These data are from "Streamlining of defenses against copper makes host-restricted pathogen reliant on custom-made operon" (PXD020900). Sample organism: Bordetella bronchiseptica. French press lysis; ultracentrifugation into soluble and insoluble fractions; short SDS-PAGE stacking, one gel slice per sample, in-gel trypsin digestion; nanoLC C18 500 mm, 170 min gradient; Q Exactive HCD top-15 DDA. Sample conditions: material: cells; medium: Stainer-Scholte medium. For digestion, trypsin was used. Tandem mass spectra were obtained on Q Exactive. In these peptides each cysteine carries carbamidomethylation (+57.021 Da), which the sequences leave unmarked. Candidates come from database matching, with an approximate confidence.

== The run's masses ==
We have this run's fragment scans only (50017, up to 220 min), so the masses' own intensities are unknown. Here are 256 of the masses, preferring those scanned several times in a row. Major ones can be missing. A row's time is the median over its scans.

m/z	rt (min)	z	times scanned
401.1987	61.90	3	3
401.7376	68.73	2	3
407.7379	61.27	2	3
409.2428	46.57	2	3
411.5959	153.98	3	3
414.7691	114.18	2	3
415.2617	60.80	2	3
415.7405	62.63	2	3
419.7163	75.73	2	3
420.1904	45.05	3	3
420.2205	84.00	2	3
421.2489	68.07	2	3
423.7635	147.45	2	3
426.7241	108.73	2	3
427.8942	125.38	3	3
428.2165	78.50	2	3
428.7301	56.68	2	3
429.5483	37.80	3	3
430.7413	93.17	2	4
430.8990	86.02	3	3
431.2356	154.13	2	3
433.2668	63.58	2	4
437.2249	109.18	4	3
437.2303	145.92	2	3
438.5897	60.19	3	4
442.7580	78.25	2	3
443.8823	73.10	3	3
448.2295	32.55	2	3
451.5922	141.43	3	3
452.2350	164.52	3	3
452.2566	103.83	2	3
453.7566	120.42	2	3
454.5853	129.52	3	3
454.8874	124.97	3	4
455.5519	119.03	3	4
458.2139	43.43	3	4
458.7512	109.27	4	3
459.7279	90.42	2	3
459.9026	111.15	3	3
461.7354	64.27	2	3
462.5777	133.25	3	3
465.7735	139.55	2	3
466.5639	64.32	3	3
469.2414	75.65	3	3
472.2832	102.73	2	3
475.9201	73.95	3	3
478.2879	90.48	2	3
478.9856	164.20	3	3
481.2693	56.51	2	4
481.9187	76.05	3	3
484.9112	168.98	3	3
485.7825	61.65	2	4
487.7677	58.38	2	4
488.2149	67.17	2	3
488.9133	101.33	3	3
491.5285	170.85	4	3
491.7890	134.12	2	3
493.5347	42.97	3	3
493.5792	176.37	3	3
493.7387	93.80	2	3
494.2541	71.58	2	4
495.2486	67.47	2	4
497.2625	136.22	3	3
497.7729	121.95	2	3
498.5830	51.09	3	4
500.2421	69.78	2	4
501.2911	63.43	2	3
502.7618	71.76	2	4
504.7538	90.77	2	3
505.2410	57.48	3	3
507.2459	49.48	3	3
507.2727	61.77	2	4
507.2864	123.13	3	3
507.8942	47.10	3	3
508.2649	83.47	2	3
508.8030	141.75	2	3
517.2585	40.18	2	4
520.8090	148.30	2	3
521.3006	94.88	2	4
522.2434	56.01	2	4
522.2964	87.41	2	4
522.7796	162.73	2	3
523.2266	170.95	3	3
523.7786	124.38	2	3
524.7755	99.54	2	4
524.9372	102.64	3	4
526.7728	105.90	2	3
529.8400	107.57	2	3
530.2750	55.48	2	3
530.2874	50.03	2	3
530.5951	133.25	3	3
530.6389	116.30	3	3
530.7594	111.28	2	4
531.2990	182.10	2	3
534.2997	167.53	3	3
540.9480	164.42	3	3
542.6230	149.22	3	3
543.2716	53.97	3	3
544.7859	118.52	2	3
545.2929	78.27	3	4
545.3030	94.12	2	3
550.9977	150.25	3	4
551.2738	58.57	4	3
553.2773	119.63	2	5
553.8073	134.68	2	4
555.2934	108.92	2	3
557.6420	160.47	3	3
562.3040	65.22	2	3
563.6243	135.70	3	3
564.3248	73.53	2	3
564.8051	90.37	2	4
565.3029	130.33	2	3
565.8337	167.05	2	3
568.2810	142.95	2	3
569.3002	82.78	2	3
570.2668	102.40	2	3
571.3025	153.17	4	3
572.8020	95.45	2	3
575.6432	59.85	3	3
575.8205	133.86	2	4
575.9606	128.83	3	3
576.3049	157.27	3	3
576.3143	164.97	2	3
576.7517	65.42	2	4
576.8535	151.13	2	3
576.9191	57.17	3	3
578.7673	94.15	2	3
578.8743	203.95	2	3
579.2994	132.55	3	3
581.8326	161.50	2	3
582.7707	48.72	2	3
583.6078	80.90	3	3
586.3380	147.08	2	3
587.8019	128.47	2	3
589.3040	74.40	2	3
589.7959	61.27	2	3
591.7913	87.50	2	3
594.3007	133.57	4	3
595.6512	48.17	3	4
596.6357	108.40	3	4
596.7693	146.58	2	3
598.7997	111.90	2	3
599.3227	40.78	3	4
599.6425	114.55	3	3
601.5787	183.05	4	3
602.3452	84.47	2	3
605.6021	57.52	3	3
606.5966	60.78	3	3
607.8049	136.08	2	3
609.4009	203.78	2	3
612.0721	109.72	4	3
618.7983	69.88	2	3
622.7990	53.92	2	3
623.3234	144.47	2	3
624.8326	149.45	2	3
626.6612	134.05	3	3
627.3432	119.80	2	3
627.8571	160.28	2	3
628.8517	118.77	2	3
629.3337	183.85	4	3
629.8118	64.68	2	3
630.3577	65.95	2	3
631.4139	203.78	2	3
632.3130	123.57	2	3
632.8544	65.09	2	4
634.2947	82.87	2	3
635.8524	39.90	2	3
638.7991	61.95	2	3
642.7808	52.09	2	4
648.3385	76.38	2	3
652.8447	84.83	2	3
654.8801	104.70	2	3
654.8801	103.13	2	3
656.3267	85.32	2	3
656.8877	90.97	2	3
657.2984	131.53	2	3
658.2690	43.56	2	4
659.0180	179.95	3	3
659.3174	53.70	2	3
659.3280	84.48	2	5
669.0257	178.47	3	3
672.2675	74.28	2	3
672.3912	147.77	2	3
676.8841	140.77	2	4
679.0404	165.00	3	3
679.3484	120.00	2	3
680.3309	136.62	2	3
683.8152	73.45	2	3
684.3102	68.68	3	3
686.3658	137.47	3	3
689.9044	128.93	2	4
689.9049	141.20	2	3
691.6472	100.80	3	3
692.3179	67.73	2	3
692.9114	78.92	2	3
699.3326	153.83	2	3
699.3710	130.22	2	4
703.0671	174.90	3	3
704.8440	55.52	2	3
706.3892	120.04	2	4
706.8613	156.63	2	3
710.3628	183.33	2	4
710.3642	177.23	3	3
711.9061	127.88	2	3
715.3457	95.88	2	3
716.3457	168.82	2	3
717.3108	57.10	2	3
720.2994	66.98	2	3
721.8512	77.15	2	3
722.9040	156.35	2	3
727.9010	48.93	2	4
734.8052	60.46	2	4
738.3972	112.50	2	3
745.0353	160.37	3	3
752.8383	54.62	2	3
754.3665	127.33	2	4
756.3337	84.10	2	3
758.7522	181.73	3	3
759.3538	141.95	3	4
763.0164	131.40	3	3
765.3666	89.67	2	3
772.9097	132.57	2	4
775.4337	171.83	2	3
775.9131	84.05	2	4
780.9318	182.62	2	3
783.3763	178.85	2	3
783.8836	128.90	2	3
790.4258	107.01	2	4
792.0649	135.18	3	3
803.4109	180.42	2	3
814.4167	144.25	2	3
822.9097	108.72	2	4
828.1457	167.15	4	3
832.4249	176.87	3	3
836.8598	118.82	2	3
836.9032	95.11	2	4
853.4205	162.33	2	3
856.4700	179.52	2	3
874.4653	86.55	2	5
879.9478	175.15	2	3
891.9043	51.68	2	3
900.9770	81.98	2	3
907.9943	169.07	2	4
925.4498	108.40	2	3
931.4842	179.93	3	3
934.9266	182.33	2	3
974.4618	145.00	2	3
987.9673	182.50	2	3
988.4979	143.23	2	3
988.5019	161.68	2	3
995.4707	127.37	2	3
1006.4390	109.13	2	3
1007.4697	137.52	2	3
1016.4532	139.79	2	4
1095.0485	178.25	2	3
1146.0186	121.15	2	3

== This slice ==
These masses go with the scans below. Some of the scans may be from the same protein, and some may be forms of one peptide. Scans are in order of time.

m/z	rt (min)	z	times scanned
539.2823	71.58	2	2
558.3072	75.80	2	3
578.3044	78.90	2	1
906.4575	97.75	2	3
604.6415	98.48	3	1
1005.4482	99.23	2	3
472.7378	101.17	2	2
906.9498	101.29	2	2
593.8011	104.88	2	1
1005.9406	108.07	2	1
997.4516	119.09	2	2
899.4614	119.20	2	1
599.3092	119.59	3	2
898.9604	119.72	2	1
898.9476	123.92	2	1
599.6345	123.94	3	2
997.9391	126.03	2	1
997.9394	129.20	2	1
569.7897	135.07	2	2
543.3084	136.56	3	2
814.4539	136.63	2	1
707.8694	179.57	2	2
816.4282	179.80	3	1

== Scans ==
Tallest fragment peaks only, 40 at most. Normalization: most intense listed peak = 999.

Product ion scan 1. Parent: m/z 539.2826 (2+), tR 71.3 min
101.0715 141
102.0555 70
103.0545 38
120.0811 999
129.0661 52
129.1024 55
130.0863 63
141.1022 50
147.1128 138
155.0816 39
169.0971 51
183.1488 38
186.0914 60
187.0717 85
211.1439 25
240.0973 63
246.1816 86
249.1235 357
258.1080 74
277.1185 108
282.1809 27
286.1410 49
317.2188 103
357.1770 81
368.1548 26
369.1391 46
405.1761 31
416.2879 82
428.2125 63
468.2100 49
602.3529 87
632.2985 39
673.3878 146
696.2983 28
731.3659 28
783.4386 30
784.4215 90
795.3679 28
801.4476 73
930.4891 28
First choice: FEQAGEVAVK - secure, 99%
Source protein: PF04314 family protein (L490_5089, A0ABR4RFT4)
Annotated peaks: Imm-F = 120.08; a2+ = 249.12; y7+ = 673.39; Imm-Q = 101.07; y1+ = 147.11; b2+ = 277.12; y3+ = 317.22; y8-NH3+ = 784.42; y6+ = 602.35; y2+ = 246.18; int GE = 187.07; y4+ = 416.29; int AGEV = 357.18; int EQ = 258.11; y8+ = 801.45; Imm-E = 102.06; y1-NH3+ = 130.09; int EQ-H2O = 240.10; y1-H2O+ = 129.10; int AG = 129.07; int GEV = 286.14; b3+ = 405.18; y8-H2O+ = 783.44; y9+ = 930.49

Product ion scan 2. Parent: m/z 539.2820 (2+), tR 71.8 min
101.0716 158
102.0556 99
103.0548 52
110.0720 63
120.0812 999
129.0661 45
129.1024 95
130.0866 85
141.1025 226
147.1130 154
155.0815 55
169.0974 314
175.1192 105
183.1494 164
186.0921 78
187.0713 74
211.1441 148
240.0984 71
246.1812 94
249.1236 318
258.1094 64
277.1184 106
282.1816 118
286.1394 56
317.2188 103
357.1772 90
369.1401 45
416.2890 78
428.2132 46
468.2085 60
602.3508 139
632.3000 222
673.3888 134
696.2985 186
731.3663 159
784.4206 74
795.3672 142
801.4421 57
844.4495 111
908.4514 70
The same precursor as scan 1. Recurring here: that scan's b2+, y1+, y2+, y3+, y4+, y6+, y7+ and y8+.
First choice: FEQAGEVAVK - secure, 99%
Source protein: PF04314 family protein (L490_5089, A0ABR4RFT4)
Annotated peaks: Imm-F = 120.08; a2+ = 249.12; Imm-Q = 101.07; y1+ = 147.11; y6+ = 602.35; y7+ = 673.39; b2+ = 277.12; y3+ = 317.22; Imm-E = 102.06; y1-H2O+ = 129.10; y2+ = 246.18; int AGEV = 357.18; y1-NH3+ = 130.09; y4+ = 416.29; y8-NH3+ = 784.42; int GE = 187.07; int EQ-H2O = 240.10; int EQ = 258.11; y8+ = 801.44; int GEV = 286.14; int AG = 129.07
Likely interfering peptide: APLVSGEM(ox)TR (2+, m/z 538.77): b2+ = 169.10; y1+ = 175.12; b3+ = 282.18; y6+ = 696.30; y7+ = 795.37; y8+ = 908.45

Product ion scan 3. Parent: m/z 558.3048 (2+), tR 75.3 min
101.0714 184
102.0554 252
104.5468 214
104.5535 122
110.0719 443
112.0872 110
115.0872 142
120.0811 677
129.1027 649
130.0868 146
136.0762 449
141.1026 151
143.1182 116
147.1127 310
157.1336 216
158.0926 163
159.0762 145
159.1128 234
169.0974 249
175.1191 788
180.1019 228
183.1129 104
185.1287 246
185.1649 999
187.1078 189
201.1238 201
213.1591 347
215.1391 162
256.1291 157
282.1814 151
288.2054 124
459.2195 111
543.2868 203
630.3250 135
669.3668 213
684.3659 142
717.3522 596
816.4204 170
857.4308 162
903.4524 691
First choice: LVSVSSPAAER - secure, 99%
Source protein: PF04314 family protein (L490_5089, A0ABR4RFT4)
Annotated peaks: a2+ = 185.16; y1+ = 175.12; y9+ = 903.45; y7+ = 717.35; b2+ = 213.16; Imm-E = 102.06; y5+ = 543.29; y8+ = 816.42; y1-NH3+ = 158.09; int SPA = 256.13; b3-H2O+ = 282.18; y6+ = 630.33; Imm-R-NH3 = 112.09

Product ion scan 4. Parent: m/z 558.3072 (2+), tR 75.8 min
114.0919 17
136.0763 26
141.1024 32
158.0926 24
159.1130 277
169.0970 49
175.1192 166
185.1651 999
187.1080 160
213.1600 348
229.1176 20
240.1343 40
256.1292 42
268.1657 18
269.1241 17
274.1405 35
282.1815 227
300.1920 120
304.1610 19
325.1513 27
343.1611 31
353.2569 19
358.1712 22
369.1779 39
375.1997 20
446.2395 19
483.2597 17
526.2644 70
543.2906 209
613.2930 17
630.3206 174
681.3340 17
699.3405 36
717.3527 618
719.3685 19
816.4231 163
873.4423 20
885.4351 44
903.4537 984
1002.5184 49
The same precursor as scan 3. Recurring here: that scan's b2+, y1+, y5+, y6+, y7+, y8+ and y9+.
First choice: LVSVSSPAAER - secure, 99%
Source protein: PF04314 family protein (L490_5089, A0ABR4RFT4)
Annotated peaks: a2+ = 185.17; y9+ = 903.45; y7+ = 717.35; b2+ = 213.16; int VS-CO = 159.11; b3-H2O+ = 282.18; y5+ = 543.29; y6+ = 630.32; y1+ = 175.12; y8+ = 816.42; int VS = 187.11; b3+ = 300.19; y5-NH3+ = 526.26; int PA = 169.10; y10+ = 1002.52; y9-H2O+ = 885.44; int SPA = 256.13; int PAA = 240.13; int PAAE = 369.18; y7-H2O+ = 699.34; int SVS = 274.14; int PA-CO = 141.10; int SSPA = 343.16; y1-NH3+ = 158.09; y3-NH3+ = 358.17; y3+ = 375.20; y2+ = 304.16; y4+ = 446.24; y6-NH3+ = 613.29

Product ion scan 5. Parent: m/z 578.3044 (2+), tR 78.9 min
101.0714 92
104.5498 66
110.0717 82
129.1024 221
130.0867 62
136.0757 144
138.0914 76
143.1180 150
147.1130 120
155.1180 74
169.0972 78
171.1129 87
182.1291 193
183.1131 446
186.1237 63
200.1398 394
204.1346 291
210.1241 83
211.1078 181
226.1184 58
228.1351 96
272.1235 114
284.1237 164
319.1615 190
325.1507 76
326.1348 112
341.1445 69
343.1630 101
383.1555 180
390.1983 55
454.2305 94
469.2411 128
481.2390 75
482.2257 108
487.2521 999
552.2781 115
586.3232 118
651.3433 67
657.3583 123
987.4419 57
First choice: QVDGVAVPADGK - secure, 99%
Source protein: PF04314 family protein (L490_5089, A0ABR4RFT4)
Annotated peaks: y5+ = 487.25; a2+ = 200.14; y2+ = 204.13; y1-H2O+ = 129.10; y3+ = 319.16; b2-NH3+ = 211.11; b4-NH3+ = 383.16; int PAD = 284.12; int VA-CO = 143.12; y5-H2O+ = 469.24; y7+ = 657.36; y1+ = 147.11; y6+ = 586.32; b6-H2O+ = 552.28; int VDG = 272.12; b3-NH3+ = 326.13; b5-NH3+ = 482.23; b3+ = 343.16; b2+ = 228.14; a1+ = 101.07; int VA = 171.11; b2-H2O+ = 210.12; int PA = 169.10; b3-H2O+ = 325.15; b5-H2O+ = 481.24; int PADG = 341.14; b7-H2O+ = 651.34; y2-H2O+ = 186.12; y1-NH3+ = 130.09; y4+ = 390.20

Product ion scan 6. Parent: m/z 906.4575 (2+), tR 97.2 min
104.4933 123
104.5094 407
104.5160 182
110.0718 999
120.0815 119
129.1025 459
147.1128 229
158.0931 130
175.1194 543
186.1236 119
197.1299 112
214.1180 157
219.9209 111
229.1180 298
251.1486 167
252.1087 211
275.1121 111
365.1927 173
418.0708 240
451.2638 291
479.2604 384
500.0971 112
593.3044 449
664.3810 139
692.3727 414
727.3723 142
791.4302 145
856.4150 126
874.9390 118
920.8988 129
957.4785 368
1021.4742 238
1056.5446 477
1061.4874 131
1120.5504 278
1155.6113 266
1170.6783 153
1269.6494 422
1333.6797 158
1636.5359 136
First choice: VELHNVVTENGVAQM(ox)R - probable, 90%
Source protein: PF04314 family protein (L490_5089, A0ABR4RFT4)
Annotated peaks: Imm-H = 110.07; y1+ = 175.12; y10-CH4SO+ = 1056.54; b5+ = 593.30; y12-CH4SO+ = 1269.65; b6+ = 692.37; b4+ = 479.26; y9-CH4SO+ = 957.48; b2+ = 229.12; a4+ = 451.26; y10+ = 1120.55; y11-CH4SO+ = 1155.61; y9+ = 1021.47; int LHN = 365.19; a6+ = 664.38; y1-NH3+ = 158.09

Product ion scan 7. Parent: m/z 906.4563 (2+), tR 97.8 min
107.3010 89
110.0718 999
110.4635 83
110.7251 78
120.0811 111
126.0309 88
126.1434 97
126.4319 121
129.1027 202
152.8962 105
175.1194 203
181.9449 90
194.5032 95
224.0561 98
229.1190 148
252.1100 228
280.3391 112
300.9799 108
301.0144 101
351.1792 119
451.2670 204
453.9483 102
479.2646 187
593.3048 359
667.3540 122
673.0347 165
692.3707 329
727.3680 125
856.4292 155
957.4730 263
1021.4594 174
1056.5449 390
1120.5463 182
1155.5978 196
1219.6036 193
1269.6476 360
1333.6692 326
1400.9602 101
Same precursor as scan 6. Recurring here: scan 6's b2+, b4+, b5+, b6+, y1+, y9+ and y10+.
First choice: VELHNVVTENGVAQM(ox)R - probable, 90%
Source protein: PF04314 family protein (L490_5089, A0ABR4RFT4)
Annotated peaks: Imm-H = 110.07; y10-CH4SO+ = 1056.54; b5+ = 593.30; b6+ = 692.37; y12+ = 1333.67; y9-CH4SO+ = 957.47; int HN = 252.11; a4+ = 451.27; y1+ = 175.12; y11+ = 1219.60; b4+ = 479.26; y10+ = 1120.55; y9+ = 1021.46; y8-CH4SO+ = 856.43; b2+ = 229.12; int HNV = 351.18

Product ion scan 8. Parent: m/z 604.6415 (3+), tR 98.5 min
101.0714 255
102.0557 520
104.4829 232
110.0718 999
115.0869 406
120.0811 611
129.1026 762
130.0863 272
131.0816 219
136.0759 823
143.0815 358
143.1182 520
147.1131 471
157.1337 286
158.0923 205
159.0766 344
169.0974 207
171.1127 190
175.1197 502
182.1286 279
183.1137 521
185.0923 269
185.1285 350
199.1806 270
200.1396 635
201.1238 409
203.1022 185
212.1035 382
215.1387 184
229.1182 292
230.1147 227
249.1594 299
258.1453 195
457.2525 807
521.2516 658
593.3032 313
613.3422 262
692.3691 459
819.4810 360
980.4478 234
Same neutral mass as scan 6, in a different charge state. Recurring here: that scan's b2+, b5+, b6+ and y1+.
First choice: VELHNVVTENGVAQM(ox)R - probable, 90%
Source protein: PF04314 family protein (L490_5089, A0ABR4RFT4)
Annotated peaks: Imm-H = 110.07; y4-CH4SO+ = 457.25; y4+ = 521.25; Imm-E = 102.06; y1+ = 175.12; b6+ = 692.37; a2+ = 201.12; b5+ = 593.30; b2+ = 229.12; y6-CH4SO+ = 613.34; Imm-Q = 101.07; y1-NH3+ = 158.09

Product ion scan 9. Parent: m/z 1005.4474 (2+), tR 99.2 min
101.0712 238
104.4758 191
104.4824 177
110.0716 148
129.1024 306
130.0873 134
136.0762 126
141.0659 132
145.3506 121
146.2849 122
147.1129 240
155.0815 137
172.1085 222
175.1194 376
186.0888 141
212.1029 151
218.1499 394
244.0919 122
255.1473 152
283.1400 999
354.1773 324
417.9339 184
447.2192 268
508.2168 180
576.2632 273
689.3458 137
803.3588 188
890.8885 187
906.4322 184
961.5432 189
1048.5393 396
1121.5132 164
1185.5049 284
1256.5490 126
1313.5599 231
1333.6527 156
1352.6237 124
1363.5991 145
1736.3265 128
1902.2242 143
First choice: ASAPGQANGAGYM(ox)EIENDAK - probable, 90%
Source protein: PF04314 family protein (L490_5089, A0ABR4RFT4)
Annotated peaks: int PGQ = 283.14; y2+ = 218.15; int APGQ = 354.18; y1-H2O+ = 129.10; y10+ = 1185.50; y5+ = 576.26; y4+ = 447.22; y1+ = 147.11; Imm-Q = 101.07; y12+ = 1313.56; y17++ = 890.89; y10-CH4SO+ = 1121.51; b3-H2O+ = 212.10; int GAG = 186.09; y6+ = 689.35; y1-NH3+ = 130.09; b2-H2O+ = 141.07; Imm-Y = 136.08; y11+ = 1256.55

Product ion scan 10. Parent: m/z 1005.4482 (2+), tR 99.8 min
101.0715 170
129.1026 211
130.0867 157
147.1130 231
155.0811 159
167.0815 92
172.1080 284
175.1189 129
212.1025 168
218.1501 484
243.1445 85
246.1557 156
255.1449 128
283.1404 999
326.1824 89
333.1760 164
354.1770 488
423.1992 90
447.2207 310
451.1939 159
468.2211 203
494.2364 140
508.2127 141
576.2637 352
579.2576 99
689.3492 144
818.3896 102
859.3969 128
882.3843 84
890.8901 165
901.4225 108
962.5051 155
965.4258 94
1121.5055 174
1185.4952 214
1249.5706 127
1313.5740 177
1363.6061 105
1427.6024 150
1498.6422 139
Same precursor as scan 9. Recurring here: scan 9's y1+, y2+, y4+, y5+, y6+, y10+, y12+ and y17++.
First choice: ASAPGQANGAGYM(ox)EIENDAK - secure, 99%
Source protein: PF04314 family protein (L490_5089, A0ABR4RFT4)
Annotated peaks: int PGQ = 283.14; int APGQ = 354.18; y2+ = 218.15; y5+ = 576.26; y4+ = 447.22; y1+ = 147.11; y10+ = 1185.50; y1-H2O+ = 129.10; int PGQAN = 468.22; y12+ = 1313.57; y10-CH4SO+ = 1121.51; Imm-Q = 101.07; b3-H2O+ = 212.10; y17++ = 890.89; y3+ = 333.18; int PG = 155.08; y1-NH3+ = 130.09; y13+ = 1427.60; y6+ = 689.35; b6-H2O+ = 494.24; y14+ = 1498.64; y12-CH4SO+ = 1249.57; y8-CH4SO+ = 901.42; y13-CH4SO+ = 1363.61; y7+ = 818.39; y8+ = 965.43; y17-NH3++ = 882.38

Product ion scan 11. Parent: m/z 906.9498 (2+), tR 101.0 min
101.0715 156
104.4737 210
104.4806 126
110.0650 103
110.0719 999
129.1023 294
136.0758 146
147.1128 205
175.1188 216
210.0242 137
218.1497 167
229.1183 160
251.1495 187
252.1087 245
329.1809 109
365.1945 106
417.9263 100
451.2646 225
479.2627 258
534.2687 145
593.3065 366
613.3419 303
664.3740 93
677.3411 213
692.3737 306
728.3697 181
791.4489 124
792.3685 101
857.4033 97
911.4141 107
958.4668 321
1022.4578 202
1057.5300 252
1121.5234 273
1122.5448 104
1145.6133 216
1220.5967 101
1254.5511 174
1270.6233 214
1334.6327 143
Compared with scan 8, the neutral mass is about 0.98 Da heavier. Shared peaks include that scan's b2+, b5+, b6+ and y1+.
First choice: VELHNVVTEN(deam)GVAQM(ox)R - secure, 98%
Source protein: PF04314 family protein (L490_5089, A0ABR4RFT4)
Annotated peaks: Imm-H = 110.07; b5+ = 593.31; y9-CH4SO+ = 958.47; b6+ = 692.37; y6-CH4SO+ = 613.34; y10+ = 1121.52; b4+ = 479.26; y10-CH4SO+ = 1057.53; int HN = 252.11; a4+ = 451.26; y1+ = 175.12; y6+ = 677.34; y9+ = 1022.46; int LH = 251.15; y7-CH4SO+ = 728.37; b2+ = 229.12; Imm-Q = 101.07; y12+ = 1334.63; b7+ = 791.45; int LHN = 365.19; y11+ = 1220.60; y7+ = 792.37; a6+ = 664.37

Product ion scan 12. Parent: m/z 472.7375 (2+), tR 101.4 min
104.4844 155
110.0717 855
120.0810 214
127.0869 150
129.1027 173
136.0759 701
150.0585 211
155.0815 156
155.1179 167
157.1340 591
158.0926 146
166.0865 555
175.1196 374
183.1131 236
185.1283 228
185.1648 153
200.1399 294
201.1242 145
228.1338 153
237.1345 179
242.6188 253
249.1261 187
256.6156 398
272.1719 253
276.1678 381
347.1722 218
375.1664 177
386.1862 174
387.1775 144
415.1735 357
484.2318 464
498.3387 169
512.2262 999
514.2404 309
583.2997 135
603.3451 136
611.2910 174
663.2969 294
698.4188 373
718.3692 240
First choice: LAPGGYHVM - favoured, 75%
Source protein: PF04314 family protein (L490_5089, A0ABR4RFT4), if the peptide is right
Annotated peaks: int PGGYH = 512.23; Imm-H = 110.07; Imm-Y = 136.08; a2+ = 157.13; int GGYH = 415.17; y6+ = 663.30; b2+ = 185.13; y1+ = 150.06; y2+ = 249.13; int PGGY = 375.17; int PGGYHV = 611.29; y3+ = 386.19

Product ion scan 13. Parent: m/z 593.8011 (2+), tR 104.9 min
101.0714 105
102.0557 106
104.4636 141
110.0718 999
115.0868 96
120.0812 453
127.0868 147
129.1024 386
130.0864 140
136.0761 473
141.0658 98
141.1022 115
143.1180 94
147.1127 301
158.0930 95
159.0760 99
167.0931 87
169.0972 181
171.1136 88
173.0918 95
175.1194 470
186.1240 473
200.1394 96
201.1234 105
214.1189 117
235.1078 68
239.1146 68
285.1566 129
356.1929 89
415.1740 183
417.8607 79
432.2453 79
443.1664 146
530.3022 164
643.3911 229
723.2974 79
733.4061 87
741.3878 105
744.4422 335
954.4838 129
First choice: none found

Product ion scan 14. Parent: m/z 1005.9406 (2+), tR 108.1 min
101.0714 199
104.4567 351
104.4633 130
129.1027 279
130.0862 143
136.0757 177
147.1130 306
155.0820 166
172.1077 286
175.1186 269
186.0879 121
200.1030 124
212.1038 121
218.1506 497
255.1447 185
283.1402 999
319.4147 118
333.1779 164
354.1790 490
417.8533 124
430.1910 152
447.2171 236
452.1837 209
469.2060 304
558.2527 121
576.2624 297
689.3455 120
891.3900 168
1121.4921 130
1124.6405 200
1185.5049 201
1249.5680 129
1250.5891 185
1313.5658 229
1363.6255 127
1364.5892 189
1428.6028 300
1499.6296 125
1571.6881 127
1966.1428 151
Against scan 10, this peptide measures about 0.98 Da heavier. Shared peaks include scan 10's y1+, y2+, y3+, y4+, y5+, y6+, y10+ and y12+. Shifted by that mass, divided by the ion's charge: that scan's y13+ to 1428.60, y14+ to 1499.63, y17++ to 891.39.
First choice: ASAPGQAN(deam)GAGYM(ox)EIENDAK - secure, 99%
Source protein: PF04314 family protein (L490_5089, A0ABR4RFT4)
Annotated peaks: int PGQ = 283.14; y2+ = 218.15; int APGQ = 354.18; y1+ = 147.11; int PGQAN(deam) = 469.21; y13+ = 1428.60; y5+ = 576.26; y1-H2O+ = 129.10; y4+ = 447.22; y12+ = 1313.57; y10+ = 1185.50; Imm-Q = 101.07; y13-CH4SO+ = 1364.59; Imm-Y = 136.08; y17++ = 891.39; y3+ = 333.18; y4-NH3+ = 430.19; y1-NH3+ = 130.09; y12-CH4SO+ = 1249.57; y14+ = 1499.63; int GAG = 186.09; b3-H2O+ = 212.10; y5-H2O+ = 558.25; y6+ = 689.35

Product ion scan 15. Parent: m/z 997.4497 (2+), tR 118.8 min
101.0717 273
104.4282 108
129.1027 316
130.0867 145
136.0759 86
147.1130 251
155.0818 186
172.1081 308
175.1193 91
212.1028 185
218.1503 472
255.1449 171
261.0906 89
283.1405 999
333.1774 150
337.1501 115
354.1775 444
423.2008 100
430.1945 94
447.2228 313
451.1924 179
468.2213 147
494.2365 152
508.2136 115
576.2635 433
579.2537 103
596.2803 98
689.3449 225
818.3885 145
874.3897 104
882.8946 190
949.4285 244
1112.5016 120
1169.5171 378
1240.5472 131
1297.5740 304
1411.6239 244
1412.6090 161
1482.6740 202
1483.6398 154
Compared with scan 9, this peptide measures about 16.00 Da lighter. The peaks in common include that scan's y1+, y2+, y4+, y5+ and y6+. Moved by the same mass, divided by the ion's charge: scan 9's y10+ to 1169.52, y11+ to 1240.55, y12+ to 1297.57, y17++ to 882.89.
First choice: ASAPGQANGAGYMEIENDAK - secure, 99%
Source protein: PF04314 family protein (L490_5089, A0ABR4RFT4)
Annotated peaks: int PGQ = 283.14; y2+ = 218.15; int APGQ = 354.18; y5+ = 576.26; y10+ = 1169.52; y1-H2O+ = 129.10; y4+ = 447.22; y12+ = 1297.57; Imm-Q = 101.07; y1+ = 147.11; y13+ = 1411.62; y8+ = 949.43; y6+ = 689.34; y14+ = 1482.67; y17++ = 882.89; int PG = 155.08; b3-H2O+ = 212.10; b6-H2O+ = 494.24; y3+ = 333.18; int PGQAN = 468.22; y7+ = 818.39; y1-NH3+ = 130.09; y11+ = 1240.55; y9+ = 1112.50; y17-NH3++ = 874.39; y4-NH3+ = 430.19; int ME = 261.09; Imm-Y = 136.08

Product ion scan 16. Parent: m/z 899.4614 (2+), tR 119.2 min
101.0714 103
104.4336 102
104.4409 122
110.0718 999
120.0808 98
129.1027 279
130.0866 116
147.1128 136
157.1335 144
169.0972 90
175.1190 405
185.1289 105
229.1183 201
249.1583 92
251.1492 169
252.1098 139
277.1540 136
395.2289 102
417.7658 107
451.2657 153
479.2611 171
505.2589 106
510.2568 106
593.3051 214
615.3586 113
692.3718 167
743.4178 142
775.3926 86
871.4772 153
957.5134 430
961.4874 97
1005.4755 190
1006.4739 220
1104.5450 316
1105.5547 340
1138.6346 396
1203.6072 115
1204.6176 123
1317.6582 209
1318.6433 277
First choice: VELHNVVTENGVAQMR at M+2 - secure, 99%
Source protein: PF04314 family protein (L490_5089, A0ABR4RFT4)
Annotated peaks: Imm-H = 110.07; y1+ = 175.12; y10+ isotope = 1105.55; y10+ = 1104.55; y9+ isotope = 1006.47; b5+ = 593.31; y12+ = 1317.66; b2+ = 229.12; y9+ = 1005.48; b4+ = 479.26; int LH = 251.15; b6+ = 692.37; a4+ = 451.27; int HN = 252.11; y11+ isotope = 1204.62; y11+ = 1203.61; y4+ = 505.26; Imm-Q = 101.07; y7+ = 775.39

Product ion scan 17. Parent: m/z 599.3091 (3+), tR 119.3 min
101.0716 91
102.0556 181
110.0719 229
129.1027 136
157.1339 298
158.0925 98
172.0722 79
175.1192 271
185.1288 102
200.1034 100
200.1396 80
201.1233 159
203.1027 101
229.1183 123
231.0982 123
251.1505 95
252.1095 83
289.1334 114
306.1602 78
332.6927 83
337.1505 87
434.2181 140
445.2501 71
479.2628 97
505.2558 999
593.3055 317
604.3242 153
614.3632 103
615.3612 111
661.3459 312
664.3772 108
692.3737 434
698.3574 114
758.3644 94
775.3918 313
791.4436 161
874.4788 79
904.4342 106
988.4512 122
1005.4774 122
Compared with scan 7, the neutral mass is about 15.99 Da lighter. Recurring here: scan 7's b2+, b4+, b5+, b6+ and y1+. Shifted by that mass: scan 7's y9+ to 1005.48.
First choice: VELHNVVTENGVAQMR - secure, 99%
Source protein: PF04314 family protein (L490_5089, A0ABR4RFT4)
Annotated peaks: y4+ = 505.26; b6+ = 692.37; b5+ = 593.31; y7+ = 775.39; y6+ = 661.35; y1+ = 175.12; Imm-H = 110.07; Imm-E = 102.06; b7+ = 791.44; a2+ = 201.12; y5+ = 604.32; y3+ = 434.22; b2+ = 229.12; int TE = 231.10; y9+ = 1005.48; y9-NH3+ = 988.45; y2-NH3+ = 289.13; a6+ = 664.38; y8+ = 904.43; int TE-CO = 203.10; int AQ = 200.10; y1-NH3+ = 158.09; b4+ = 479.26; int LH = 251.15; y7-NH3+ = 758.36; Imm-Q = 101.07; int HN = 252.11; int NG = 172.07; b8-H2O+ = 874.48; y2+ = 306.16

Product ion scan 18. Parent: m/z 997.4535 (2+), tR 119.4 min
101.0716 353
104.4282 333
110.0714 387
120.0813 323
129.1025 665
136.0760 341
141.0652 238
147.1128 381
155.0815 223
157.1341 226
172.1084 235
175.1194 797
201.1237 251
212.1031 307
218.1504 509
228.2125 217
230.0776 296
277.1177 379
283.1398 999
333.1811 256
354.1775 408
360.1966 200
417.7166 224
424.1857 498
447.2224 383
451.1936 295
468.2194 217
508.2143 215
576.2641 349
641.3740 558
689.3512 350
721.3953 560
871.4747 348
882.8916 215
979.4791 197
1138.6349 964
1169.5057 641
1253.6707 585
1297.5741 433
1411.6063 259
The same precursor as scan 15. Recurring here: scan 15's y3+, y4+, y5+, y6+, y10+, y12+, y13+ and y17++.
First choice: ASAPGQANGAGYMEIENDAK - secure, 99%
Source protein: PF04314 family protein (L490_5089, A0ABR4RFT4)
Annotated peaks: int PGQ = 283.14; y1-H2O+ = 129.10; y10+ = 1169.51; y2+ = 218.15; y12+ = 1297.57; int APGQ = 354.18; y4+ = 447.22; y1+ = 147.11; Imm-Q = 101.07; y6+ = 689.35; y5+ = 576.26; Imm-Y = 136.08; b3-H2O+ = 212.10; y13+ = 1411.61; y3+ = 333.18; y2-NH3+ = 201.12; b2-H2O+ = 141.07; int PGQAN = 468.22; y17++ = 882.89

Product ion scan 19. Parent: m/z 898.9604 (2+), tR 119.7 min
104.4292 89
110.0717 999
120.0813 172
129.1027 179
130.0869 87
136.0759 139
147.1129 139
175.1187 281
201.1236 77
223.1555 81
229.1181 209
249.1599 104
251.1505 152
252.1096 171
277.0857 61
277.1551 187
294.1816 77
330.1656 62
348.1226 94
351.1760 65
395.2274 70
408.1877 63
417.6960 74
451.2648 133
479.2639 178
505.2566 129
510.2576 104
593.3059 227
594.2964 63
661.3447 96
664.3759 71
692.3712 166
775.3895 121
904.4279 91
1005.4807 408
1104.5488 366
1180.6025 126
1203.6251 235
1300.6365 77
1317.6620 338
First choice: VELHNVVTENGVAQMR at M+1 - secure, 99%
Source protein: PF04314 family protein (L490_5089, A0ABR4RFT4)
Annotated peaks: Imm-H = 110.07; y9+ = 1005.48; y10+ = 1104.55; y12+ = 1317.66; y1+ = 175.12; y11+ = 1203.63; b5+ = 593.31; b2+ = 229.12; b4+ = 479.26; int HN = 252.11; b6+ = 692.37; int LH = 251.15; a4+ = 451.26; y4+ = 505.26; y7+ = 775.39; y6+ = 661.34; y8+ = 904.43; int LH-CO = 223.16; y12-NH3+ = 1300.64; a2+ = 201.12; a6+ = 664.38; int HNV = 351.18; int VTE = 330.17

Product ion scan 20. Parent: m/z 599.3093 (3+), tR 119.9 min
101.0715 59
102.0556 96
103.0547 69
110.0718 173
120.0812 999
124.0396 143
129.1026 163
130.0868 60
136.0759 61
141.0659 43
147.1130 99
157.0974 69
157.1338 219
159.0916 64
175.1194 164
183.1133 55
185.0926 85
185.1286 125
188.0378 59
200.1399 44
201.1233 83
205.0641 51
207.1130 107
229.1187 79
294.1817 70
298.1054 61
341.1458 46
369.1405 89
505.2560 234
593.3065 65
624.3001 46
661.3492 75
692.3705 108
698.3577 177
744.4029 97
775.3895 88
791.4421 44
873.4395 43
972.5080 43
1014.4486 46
Same precursor as scan 17. Recurring here: that scan's b2+, b5+, b6+, b7+, y1+, y4+, y6+ and y7+.
First choice: VELHNVVTENGVAQMR - secure, 99%
Source protein: PF04314 family protein (L490_5089, A0ABR4RFT4)
Annotated peaks: y4+ = 505.26; Imm-H = 110.07; y1+ = 175.12; b6+ = 692.37; Imm-E = 102.06; y7+ = 775.39; a2+ = 201.12; b2+ = 229.12; y6+ = 661.35; b5+ = 593.31; Imm-Q = 101.07; b7+ = 791.44

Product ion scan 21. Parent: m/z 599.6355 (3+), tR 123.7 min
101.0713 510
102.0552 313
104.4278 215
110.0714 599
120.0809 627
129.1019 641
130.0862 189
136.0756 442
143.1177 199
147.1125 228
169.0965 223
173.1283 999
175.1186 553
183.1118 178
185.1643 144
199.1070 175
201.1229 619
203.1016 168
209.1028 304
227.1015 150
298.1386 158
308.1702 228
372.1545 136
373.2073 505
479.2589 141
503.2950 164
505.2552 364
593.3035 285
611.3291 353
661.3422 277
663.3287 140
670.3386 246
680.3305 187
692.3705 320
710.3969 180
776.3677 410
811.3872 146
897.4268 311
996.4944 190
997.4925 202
Compared with scan 20, this peptide measures about 0.98 Da heavier. Recurring here: that scan's b5+, b6+, y1+, y4+ and y6+. Moved by the same mass: scan 20's y7+ to 776.37.
First choice: VELHNVVTEN(deam)GVAQMR - probable, 90%
Source protein: PF04314 family protein (L490_5089, A0ABR4RFT4)
Annotated peaks: a2+ = 201.12; Imm-H = 110.07; y1+ = 175.12; Imm-Q = 101.07; y7+ = 776.37; y4+ = 505.26; b6+ = 692.37; Imm-E = 102.06; b5+ = 593.30; y6+ = 661.34; b4+ = 479.26

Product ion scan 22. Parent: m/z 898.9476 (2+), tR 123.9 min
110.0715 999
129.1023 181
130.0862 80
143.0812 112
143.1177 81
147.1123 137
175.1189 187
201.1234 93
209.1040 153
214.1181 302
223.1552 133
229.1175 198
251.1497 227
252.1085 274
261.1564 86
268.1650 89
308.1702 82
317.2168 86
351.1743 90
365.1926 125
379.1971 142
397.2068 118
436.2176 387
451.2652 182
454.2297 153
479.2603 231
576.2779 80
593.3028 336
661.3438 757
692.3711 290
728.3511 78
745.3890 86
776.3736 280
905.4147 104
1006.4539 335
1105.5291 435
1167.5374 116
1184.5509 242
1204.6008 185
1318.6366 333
Same neutral mass as scan 21, at another charge and at about the same time. The peaks in common include that scan's b4+, b5+, b6+, y1+, y6+ and y7+.
First choice: VELHNVVTEN(deam)GVAQMR - secure, 99%
Source protein: PF04314 family protein (L490_5089, A0ABR4RFT4)
Annotated peaks: Imm-H = 110.07; y6+ = 661.34; y10+ = 1105.53; b5+ = 593.30; y9+ = 1006.45; y12+ = 1318.64; int NV = 214.12; b6+ = 692.37; y7+ = 776.37; int HN = 252.11; b4+ = 479.26; int LH = 251.15; b2+ = 229.12; y1+ = 175.12; y11+ = 1204.60; a4+ = 451.27; int LH-CO = 223.16; int LHN = 365.19; y8+ = 905.41; a2+ = 201.12; int HNV = 351.17; b5-NH3+ = 576.28; y13++ = 728.35

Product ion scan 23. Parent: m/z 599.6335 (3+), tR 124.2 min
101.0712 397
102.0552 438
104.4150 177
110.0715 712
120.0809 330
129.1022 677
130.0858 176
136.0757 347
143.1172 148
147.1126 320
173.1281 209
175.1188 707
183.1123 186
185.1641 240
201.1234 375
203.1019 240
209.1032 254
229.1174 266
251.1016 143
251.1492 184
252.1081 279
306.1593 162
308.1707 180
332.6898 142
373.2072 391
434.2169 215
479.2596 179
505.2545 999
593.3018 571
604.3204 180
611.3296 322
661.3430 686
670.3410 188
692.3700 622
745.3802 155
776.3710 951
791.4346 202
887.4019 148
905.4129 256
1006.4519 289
The same neutral mass as scan 22, at another charge and at about the same time. Recurring here: scan 22's b4+, b5+, b6+, y1+, y6+, y7+, y8+ and y9+.
First choice: VELHNVVTEN(deam)GVAQMR - secure, 99%
Source protein: PF04314 family protein (L490_5089, A0ABR4RFT4)
Annotated peaks: y4+ = 505.25; y7+ = 776.37; Imm-H = 110.07; y1+ = 175.12; y6+ = 661.34; b6+ = 692.37; b5+ = 593.30; Imm-E = 102.06; Imm-Q = 101.07; a2+ = 201.12; y9+ = 1006.45; int HN = 252.11; b2+ = 229.12; y8+ = 905.41; y3+ = 434.22; b7+ = 791.43; int LH = 251.15; y5+ = 604.32; b4+ = 479.26; y2+ = 306.16; y8-H2O+ = 887.40

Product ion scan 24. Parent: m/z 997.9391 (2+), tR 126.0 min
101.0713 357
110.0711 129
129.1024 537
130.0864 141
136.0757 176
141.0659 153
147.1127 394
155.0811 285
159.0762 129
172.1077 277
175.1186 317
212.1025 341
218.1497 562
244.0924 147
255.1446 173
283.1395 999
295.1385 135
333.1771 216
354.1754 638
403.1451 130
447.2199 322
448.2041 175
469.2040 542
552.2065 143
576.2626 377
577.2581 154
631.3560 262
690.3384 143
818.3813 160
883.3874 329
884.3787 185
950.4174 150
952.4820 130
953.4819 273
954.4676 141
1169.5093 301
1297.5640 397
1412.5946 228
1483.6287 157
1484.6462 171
Against scan 18, this peptide measures about 0.97 Da heavier. Recurring here: that scan's y1+, y2+, y3+, y4+, y5+, y10+ and y12+. Shifted by that mass: that scan's y13+ to 1412.59.
First choice: ASAPGQAN(deam)GAGYMEIENDAK - secure, 99%
Source protein: PF04314 family protein (L490_5089, A0ABR4RFT4)
Annotated peaks: int PGQ = 283.14; int APGQ = 354.18; y2+ = 218.15; int PGQAN(deam) = 469.20; y1-H2O+ = 129.10; y12+ = 1297.56; y1+ = 147.11; y5+ = 576.26; Imm-Q = 101.07; b3-H2O+ = 212.10; b11+ = 883.39; y4+ = 447.22; y10+ = 1169.51; y13+ = 1412.59; y3+ = 333.18; Imm-Y = 136.08; y7+ = 818.38; y14+ = 1483.63; b2-H2O+ = 141.07; int AN(deam)G = 244.09; y1-NH3+ = 130.09; b2+ = 159.08

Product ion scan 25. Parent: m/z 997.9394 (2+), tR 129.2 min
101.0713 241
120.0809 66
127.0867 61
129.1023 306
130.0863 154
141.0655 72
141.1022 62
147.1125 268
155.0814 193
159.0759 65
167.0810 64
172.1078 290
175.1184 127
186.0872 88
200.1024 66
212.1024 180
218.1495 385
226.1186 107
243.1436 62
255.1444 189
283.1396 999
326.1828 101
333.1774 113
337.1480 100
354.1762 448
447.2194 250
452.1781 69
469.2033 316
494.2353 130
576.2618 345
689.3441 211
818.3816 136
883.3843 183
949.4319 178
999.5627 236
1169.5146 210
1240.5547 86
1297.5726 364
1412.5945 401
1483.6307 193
The same precursor as scan 24, but 3 min later. The peaks in common include scan 24's y3+, y4+, y5+, y7+, y10+, y12+, y13+ and y14+.
First choice: ASAPGQAN(deam)GAGYMEIENDAK - secure, 99%
Source protein: PF04314 family protein (L490_5089, A0ABR4RFT4)
Annotated peaks: int PGQ = 283.14; int APGQ = 354.18; y13+ = 1412.59; y2+ = 218.15; y12+ = 1297.57; y5+ = 576.26; int PGQAN(deam) = 469.20; y1-H2O+ = 129.10; int QA-CO = 172.11; y1+ = 147.11; y4+ = 447.22; Imm-Q = 101.07; y6+ = 689.34; y10+ = 1169.51; y14+ = 1483.63; int PG = 155.08; b11+ = 883.38; b3-H2O+ = 212.10; y8+ = 949.43; y1-NH3+ = 130.09; y7+ = 818.38; b6-H2O+ = 494.24; y3+ = 333.18; int APG = 226.12; int GQ = 186.09; y11+ = 1240.55; b2-H2O+ = 141.07; int QA = 200.10; b2+ = 159.08; int PG-CO = 127.09

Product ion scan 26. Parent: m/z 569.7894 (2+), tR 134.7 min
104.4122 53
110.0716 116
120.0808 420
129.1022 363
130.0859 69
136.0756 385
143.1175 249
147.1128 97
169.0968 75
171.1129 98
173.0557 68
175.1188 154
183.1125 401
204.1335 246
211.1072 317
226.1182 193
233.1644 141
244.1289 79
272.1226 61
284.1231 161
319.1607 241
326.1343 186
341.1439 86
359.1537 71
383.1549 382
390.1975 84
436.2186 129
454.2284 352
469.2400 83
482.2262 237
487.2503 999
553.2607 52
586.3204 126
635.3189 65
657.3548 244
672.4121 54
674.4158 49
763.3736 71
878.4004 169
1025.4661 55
Against scan 5, this peptide measures about 17.03 Da lighter. Recurring here: scan 5's y1+, y2+, y3+, y4+, y5+, y6+ and y7+. Moved by the same mass: that scan's b2+ to 211.11, b3+ to 326.13.
First choice: (pyro)-QVDGVAVPADGK - secure, 99%
Source protein: PF04314 family protein (L490_5089, A0ABR4RFT4)
Annotated peaks: y5+ = 487.25; a2+ = 183.11; b4+ = 383.15; y1-H2O+ = 129.10; a5+ = 454.23; b2+ = 211.11; int VA-CO = 143.12; y2+ = 204.13; y7+ = 657.35; y3+ = 319.16; b5+ = 482.23; b3+ = 326.13; int PAD = 284.12; y6+ = 586.32; int VA = 171.11; y1+ = 147.11; int PADG = 341.14; y4+ = 390.20; y5-H2O+ = 469.24; int PA = 169.10; y1-NH3+ = 130.09; int DG = 173.06; int VDG = 272.12; b6+ = 553.26

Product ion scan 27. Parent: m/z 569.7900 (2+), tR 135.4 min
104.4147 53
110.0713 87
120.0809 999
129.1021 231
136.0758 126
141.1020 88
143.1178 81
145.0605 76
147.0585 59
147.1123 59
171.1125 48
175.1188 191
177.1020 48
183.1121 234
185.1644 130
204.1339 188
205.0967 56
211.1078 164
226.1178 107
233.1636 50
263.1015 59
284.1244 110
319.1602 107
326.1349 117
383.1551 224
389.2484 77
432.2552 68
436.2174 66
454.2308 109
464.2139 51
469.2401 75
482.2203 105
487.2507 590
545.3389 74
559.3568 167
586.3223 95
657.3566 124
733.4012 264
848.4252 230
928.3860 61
Same precursor as scan 26. Recurring here: that scan's b4+, b5+, y1+, y2+, y3+, y5+, y6+ and y7+.
First choice: (pyro)-QVDGVAVPADGK - secure, 99%
Source protein: PF04314 family protein (L490_5089, A0ABR4RFT4)
Annotated peaks: y5+ = 487.25; a2+ = 183.11; y1-H2O+ = 129.10; b4+ = 383.16; y2+ = 204.13; b2+ = 211.11; y7+ = 657.36; b3+ = 326.13; int PAD = 284.12; a5+ = 454.23; y3+ = 319.16; b5+ = 482.22; y6+ = 586.32; y5-H2O+ = 469.24; y1+ = 147.11; b5-H2O+ = 464.21

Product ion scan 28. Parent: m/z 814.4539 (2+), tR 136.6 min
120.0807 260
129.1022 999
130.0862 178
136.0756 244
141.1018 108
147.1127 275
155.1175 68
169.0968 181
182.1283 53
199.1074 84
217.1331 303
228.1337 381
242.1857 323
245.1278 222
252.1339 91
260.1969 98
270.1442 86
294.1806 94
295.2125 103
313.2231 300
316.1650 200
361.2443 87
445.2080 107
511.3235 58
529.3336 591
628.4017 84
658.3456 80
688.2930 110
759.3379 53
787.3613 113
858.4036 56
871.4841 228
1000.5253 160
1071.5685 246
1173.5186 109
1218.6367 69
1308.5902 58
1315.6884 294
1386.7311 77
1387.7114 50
First choice: LKAPFAEGGEVPATLK - secure, 99%
Source protein: PF04314 family protein (L490_5089, A0ABR4RFT4)
Annotated peaks: y1-H2O+ = 129.10; y5+ = 529.33; b2+ = 242.19; int PF-CO = 217.13; b3+ = 313.22; y13+ = 1315.69; y1+ = 147.11; Imm-F = 120.08; y11+ = 1071.57; int PF = 245.13; int APF = 316.17; int AP = 169.10; y1-NH3+ = 130.09; int AP-CO = 141.10; int PFAE = 445.21; b3-H2O+ = 295.21; y2+ = 260.20; int PAT-H2O = 252.13; y3+ = 361.24; int PAT = 270.14; y6+ = 628.40; y13++ = 658.35; y14+ = 1386.73; y12+ = 1218.64; y5-H2O+ = 511.32

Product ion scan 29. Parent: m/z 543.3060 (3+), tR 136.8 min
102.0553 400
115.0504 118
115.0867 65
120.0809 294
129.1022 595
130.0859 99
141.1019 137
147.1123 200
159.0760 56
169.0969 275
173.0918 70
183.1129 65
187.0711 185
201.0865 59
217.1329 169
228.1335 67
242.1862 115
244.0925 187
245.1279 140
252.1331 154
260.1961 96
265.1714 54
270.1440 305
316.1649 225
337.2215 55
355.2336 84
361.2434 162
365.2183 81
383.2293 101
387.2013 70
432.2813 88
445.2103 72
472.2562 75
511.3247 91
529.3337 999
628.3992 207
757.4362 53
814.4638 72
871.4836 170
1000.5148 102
Same neutral mass as scan 28, in a different charge state and at about the same time. Recurring here: that scan's b2+, y1+, y2+, y3+, y5+ and y6+.
First choice: LKAPFAEGGEVPATLK - secure, 99%
Source protein: PF04314 family protein (L490_5089, A0ABR4RFT4)
Annotated peaks: y5+ = 529.33; y1-H2O+ = 129.10; Imm-E = 102.06; int PAT = 270.14; Imm-F = 120.08; int AP = 169.10; int APF = 316.16; y6+ = 628.40; y1+ = 147.11; int EGG = 244.09; int EG = 187.07; int PF-CO = 217.13; y3+ = 361.24; int PAT-H2O = 252.13; int PF = 245.13; int AP-CO = 141.10; int GG = 115.05; b2+ = 242.19; b10+ = 1000.51; int PATL = 383.23; y1-NH3+ = 130.09; y2+ = 260.20; y5-H2O+ = 511.32; y4+ = 432.28; int PFAE = 445.21; y8+ = 814.46; int APFA = 387.20; int AT = 173.09; int AE = 201.09; int EG-CO = 159.08; y5++ = 265.17

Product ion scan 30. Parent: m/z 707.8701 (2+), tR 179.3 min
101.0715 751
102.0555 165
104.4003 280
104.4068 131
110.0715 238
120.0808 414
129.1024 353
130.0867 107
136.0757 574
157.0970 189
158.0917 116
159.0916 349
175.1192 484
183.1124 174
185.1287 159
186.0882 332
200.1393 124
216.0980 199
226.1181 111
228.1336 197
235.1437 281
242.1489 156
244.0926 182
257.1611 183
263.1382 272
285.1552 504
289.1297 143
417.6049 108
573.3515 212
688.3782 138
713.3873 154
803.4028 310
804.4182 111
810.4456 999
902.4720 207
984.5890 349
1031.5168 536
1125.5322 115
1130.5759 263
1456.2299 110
First choice: VGQVEVDDLWVR - secure, 99%
Source protein: PF04314 family protein (L490_5089, A0ABR4RFT4)
Annotated peaks: Imm-Q = 101.07; y8+ = 1031.52; b3+ = 285.16; y1+ = 175.12; a2+ = 129.10; Imm-W = 159.09; y6+ = 803.40; y9+ = 1130.58; y4+ = 573.35; y7+ = 902.47; b2+ = 157.10; a3+ = 257.16; Imm-E = 102.06; y5+ = 688.38; y1-NH3+ = 158.09

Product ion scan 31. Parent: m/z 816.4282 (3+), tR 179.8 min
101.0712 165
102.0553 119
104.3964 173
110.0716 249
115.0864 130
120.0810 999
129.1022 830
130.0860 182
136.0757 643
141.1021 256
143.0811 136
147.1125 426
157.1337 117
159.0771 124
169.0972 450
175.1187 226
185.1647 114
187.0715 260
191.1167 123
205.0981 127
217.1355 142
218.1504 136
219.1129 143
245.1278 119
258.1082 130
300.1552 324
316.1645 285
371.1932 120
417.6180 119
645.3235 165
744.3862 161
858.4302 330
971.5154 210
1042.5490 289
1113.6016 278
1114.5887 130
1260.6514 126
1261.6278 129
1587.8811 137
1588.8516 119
First choice: APFAEGGEVPATLKFEQAGEVAVK at M+2 - uncertain, 55%
Source protein: PF04314 family protein (L490_5089, A0ABR4RFT4), if the peptide is right
Annotated peaks: Imm-F = 120.08; y1-H2O+ = 129.10; b2+ = 169.10; y1+ = 147.11; int EVA = 300.16; b3+ = 316.16; a2+ = 141.10; y1-NH3+ = 130.09; Imm-Q = 101.07; y15+ = 1587.88; int AEG = 258.11; Imm-E = 102.06

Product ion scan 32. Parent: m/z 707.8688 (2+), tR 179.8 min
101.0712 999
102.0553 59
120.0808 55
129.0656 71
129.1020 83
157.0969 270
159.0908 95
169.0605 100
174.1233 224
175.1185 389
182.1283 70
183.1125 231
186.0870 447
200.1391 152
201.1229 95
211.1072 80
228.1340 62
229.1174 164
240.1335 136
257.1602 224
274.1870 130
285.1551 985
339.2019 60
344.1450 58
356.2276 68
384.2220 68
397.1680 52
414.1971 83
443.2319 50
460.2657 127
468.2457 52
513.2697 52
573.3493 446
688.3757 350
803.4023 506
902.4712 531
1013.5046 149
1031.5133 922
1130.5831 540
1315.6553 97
Same precursor as scan 30. Recurring here: that scan's b3+, y1+, y4+, y5+, y6+, y7+, y8+ and y9+.
First choice: VGQVEVDDLWVR - secure, 99%
Source protein: PF04314 family protein (L490_5089, A0ABR4RFT4)
Annotated peaks: Imm-Q = 101.07; b3+ = 285.16; y8+ = 1031.51; y9+ = 1130.58; y7+ = 902.47; y6+ = 803.40; int GQ = 186.09; y4+ = 573.35; y1+ = 175.12; y5+ = 688.38; b2+ = 157.10; a3+ = 257.16; int VE = 229.12; int QV-CO = 200.14; y8-H2O+ = 1013.50; y2+ = 274.19; y3+ = 460.27; y11+ = 1315.66; Imm-W = 159.09; int VE-CO = 201.12; a2+ = 129.10; int GQVE = 414.20; int VE-H2O = 211.11; b4+ = 384.22; a4+ = 356.23; int QV = 228.13; Imm-E = 102.06; int EVD = 344.15; b5+ = 513.27

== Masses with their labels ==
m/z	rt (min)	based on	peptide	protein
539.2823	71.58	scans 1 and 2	FEQAGEVAVK	PF04314 family protein (A0ABR4RFT4)
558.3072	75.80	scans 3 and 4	LVSVSSPAAER	PF04314 family protein (A0ABR4RFT4)
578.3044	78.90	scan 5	QVDGVAVPADGK	PF04314 family protein (A0ABR4RFT4)
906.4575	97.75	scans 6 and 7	VELHNVVTENGVAQM(ox)R	PF04314 family protein (A0ABR4RFT4)
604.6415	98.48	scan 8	VELHNVVTENGVAQM(ox)R	PF04314 family protein (A0ABR4RFT4)
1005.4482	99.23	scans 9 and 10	ASAPGQANGAGYM(ox)EIENDAK	PF04314 family protein (A0ABR4RFT4)
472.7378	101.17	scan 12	LAPGGYHVM (uncertain)	PF04314 family protein (A0ABR4RFT4), if the peptide is right
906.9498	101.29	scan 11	VELHNVVTEN(deam)GVAQM(ox)R	PF04314 family protein (A0ABR4RFT4)
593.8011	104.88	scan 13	not assigned	-
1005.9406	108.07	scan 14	ASAPGQAN(deam)GAGYM(ox)EIENDAK	PF04314 family protein (A0ABR4RFT4)
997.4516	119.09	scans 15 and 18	ASAPGQANGAGYMEIENDAK	PF04314 family protein (A0ABR4RFT4)
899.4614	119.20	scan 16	VELHNVVTENGVAQMR at M+2	PF04314 family protein (A0ABR4RFT4)
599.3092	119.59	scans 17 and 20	VELHNVVTENGVAQMR	PF04314 family protein (A0ABR4RFT4)
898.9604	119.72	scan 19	VELHNVVTENGVAQMR at M+1	PF04314 family protein (A0ABR4RFT4)
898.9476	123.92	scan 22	VELHNVVTEN(deam)GVAQMR	PF04314 family protein (A0ABR4RFT4)
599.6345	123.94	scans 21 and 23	VELHNVVTEN(deam)GVAQMR	PF04314 family protein (A0ABR4RFT4)
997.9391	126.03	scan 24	ASAPGQAN(deam)GAGYMEIENDAK	PF04314 family protein (A0ABR4RFT4)
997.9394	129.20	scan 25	ASAPGQAN(deam)GAGYMEIENDAK	PF04314 family protein (A0ABR4RFT4)
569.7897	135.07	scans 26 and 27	(pyro)-QVDGVAVPADGK	PF04314 family protein (A0ABR4RFT4)
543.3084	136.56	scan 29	LKAPFAEGGEVPATLK	PF04314 family protein (A0ABR4RFT4)
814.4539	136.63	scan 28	LKAPFAEGGEVPATLK	PF04314 family protein (A0ABR4RFT4)
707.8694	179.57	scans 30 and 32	VGQVEVDDLWVR	PF04314 family protein (A0ABR4RFT4)
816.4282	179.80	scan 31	APFAEGGEVPATLKFEQAGEVAVK at M+2 (uncertain)	PF04314 family protein (A0ABR4RFT4), if the peptide is right

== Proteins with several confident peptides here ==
- Scans 1, 2, 3, 4, 5, 6, 7, 8, 9, 10, 11, 14, 15, 16, 17, 18, 19, 20, 21, 22, 23, 24, 25, 26, 27, 28, 29, 30 and 32: 7 peptides of PF04314 family protein (L490_5089, A0ABR4RFT4). These scans cover residues 27-58, 63-101 and 116-141 of its 163 residues. Scans 12 and 31 may belong here too.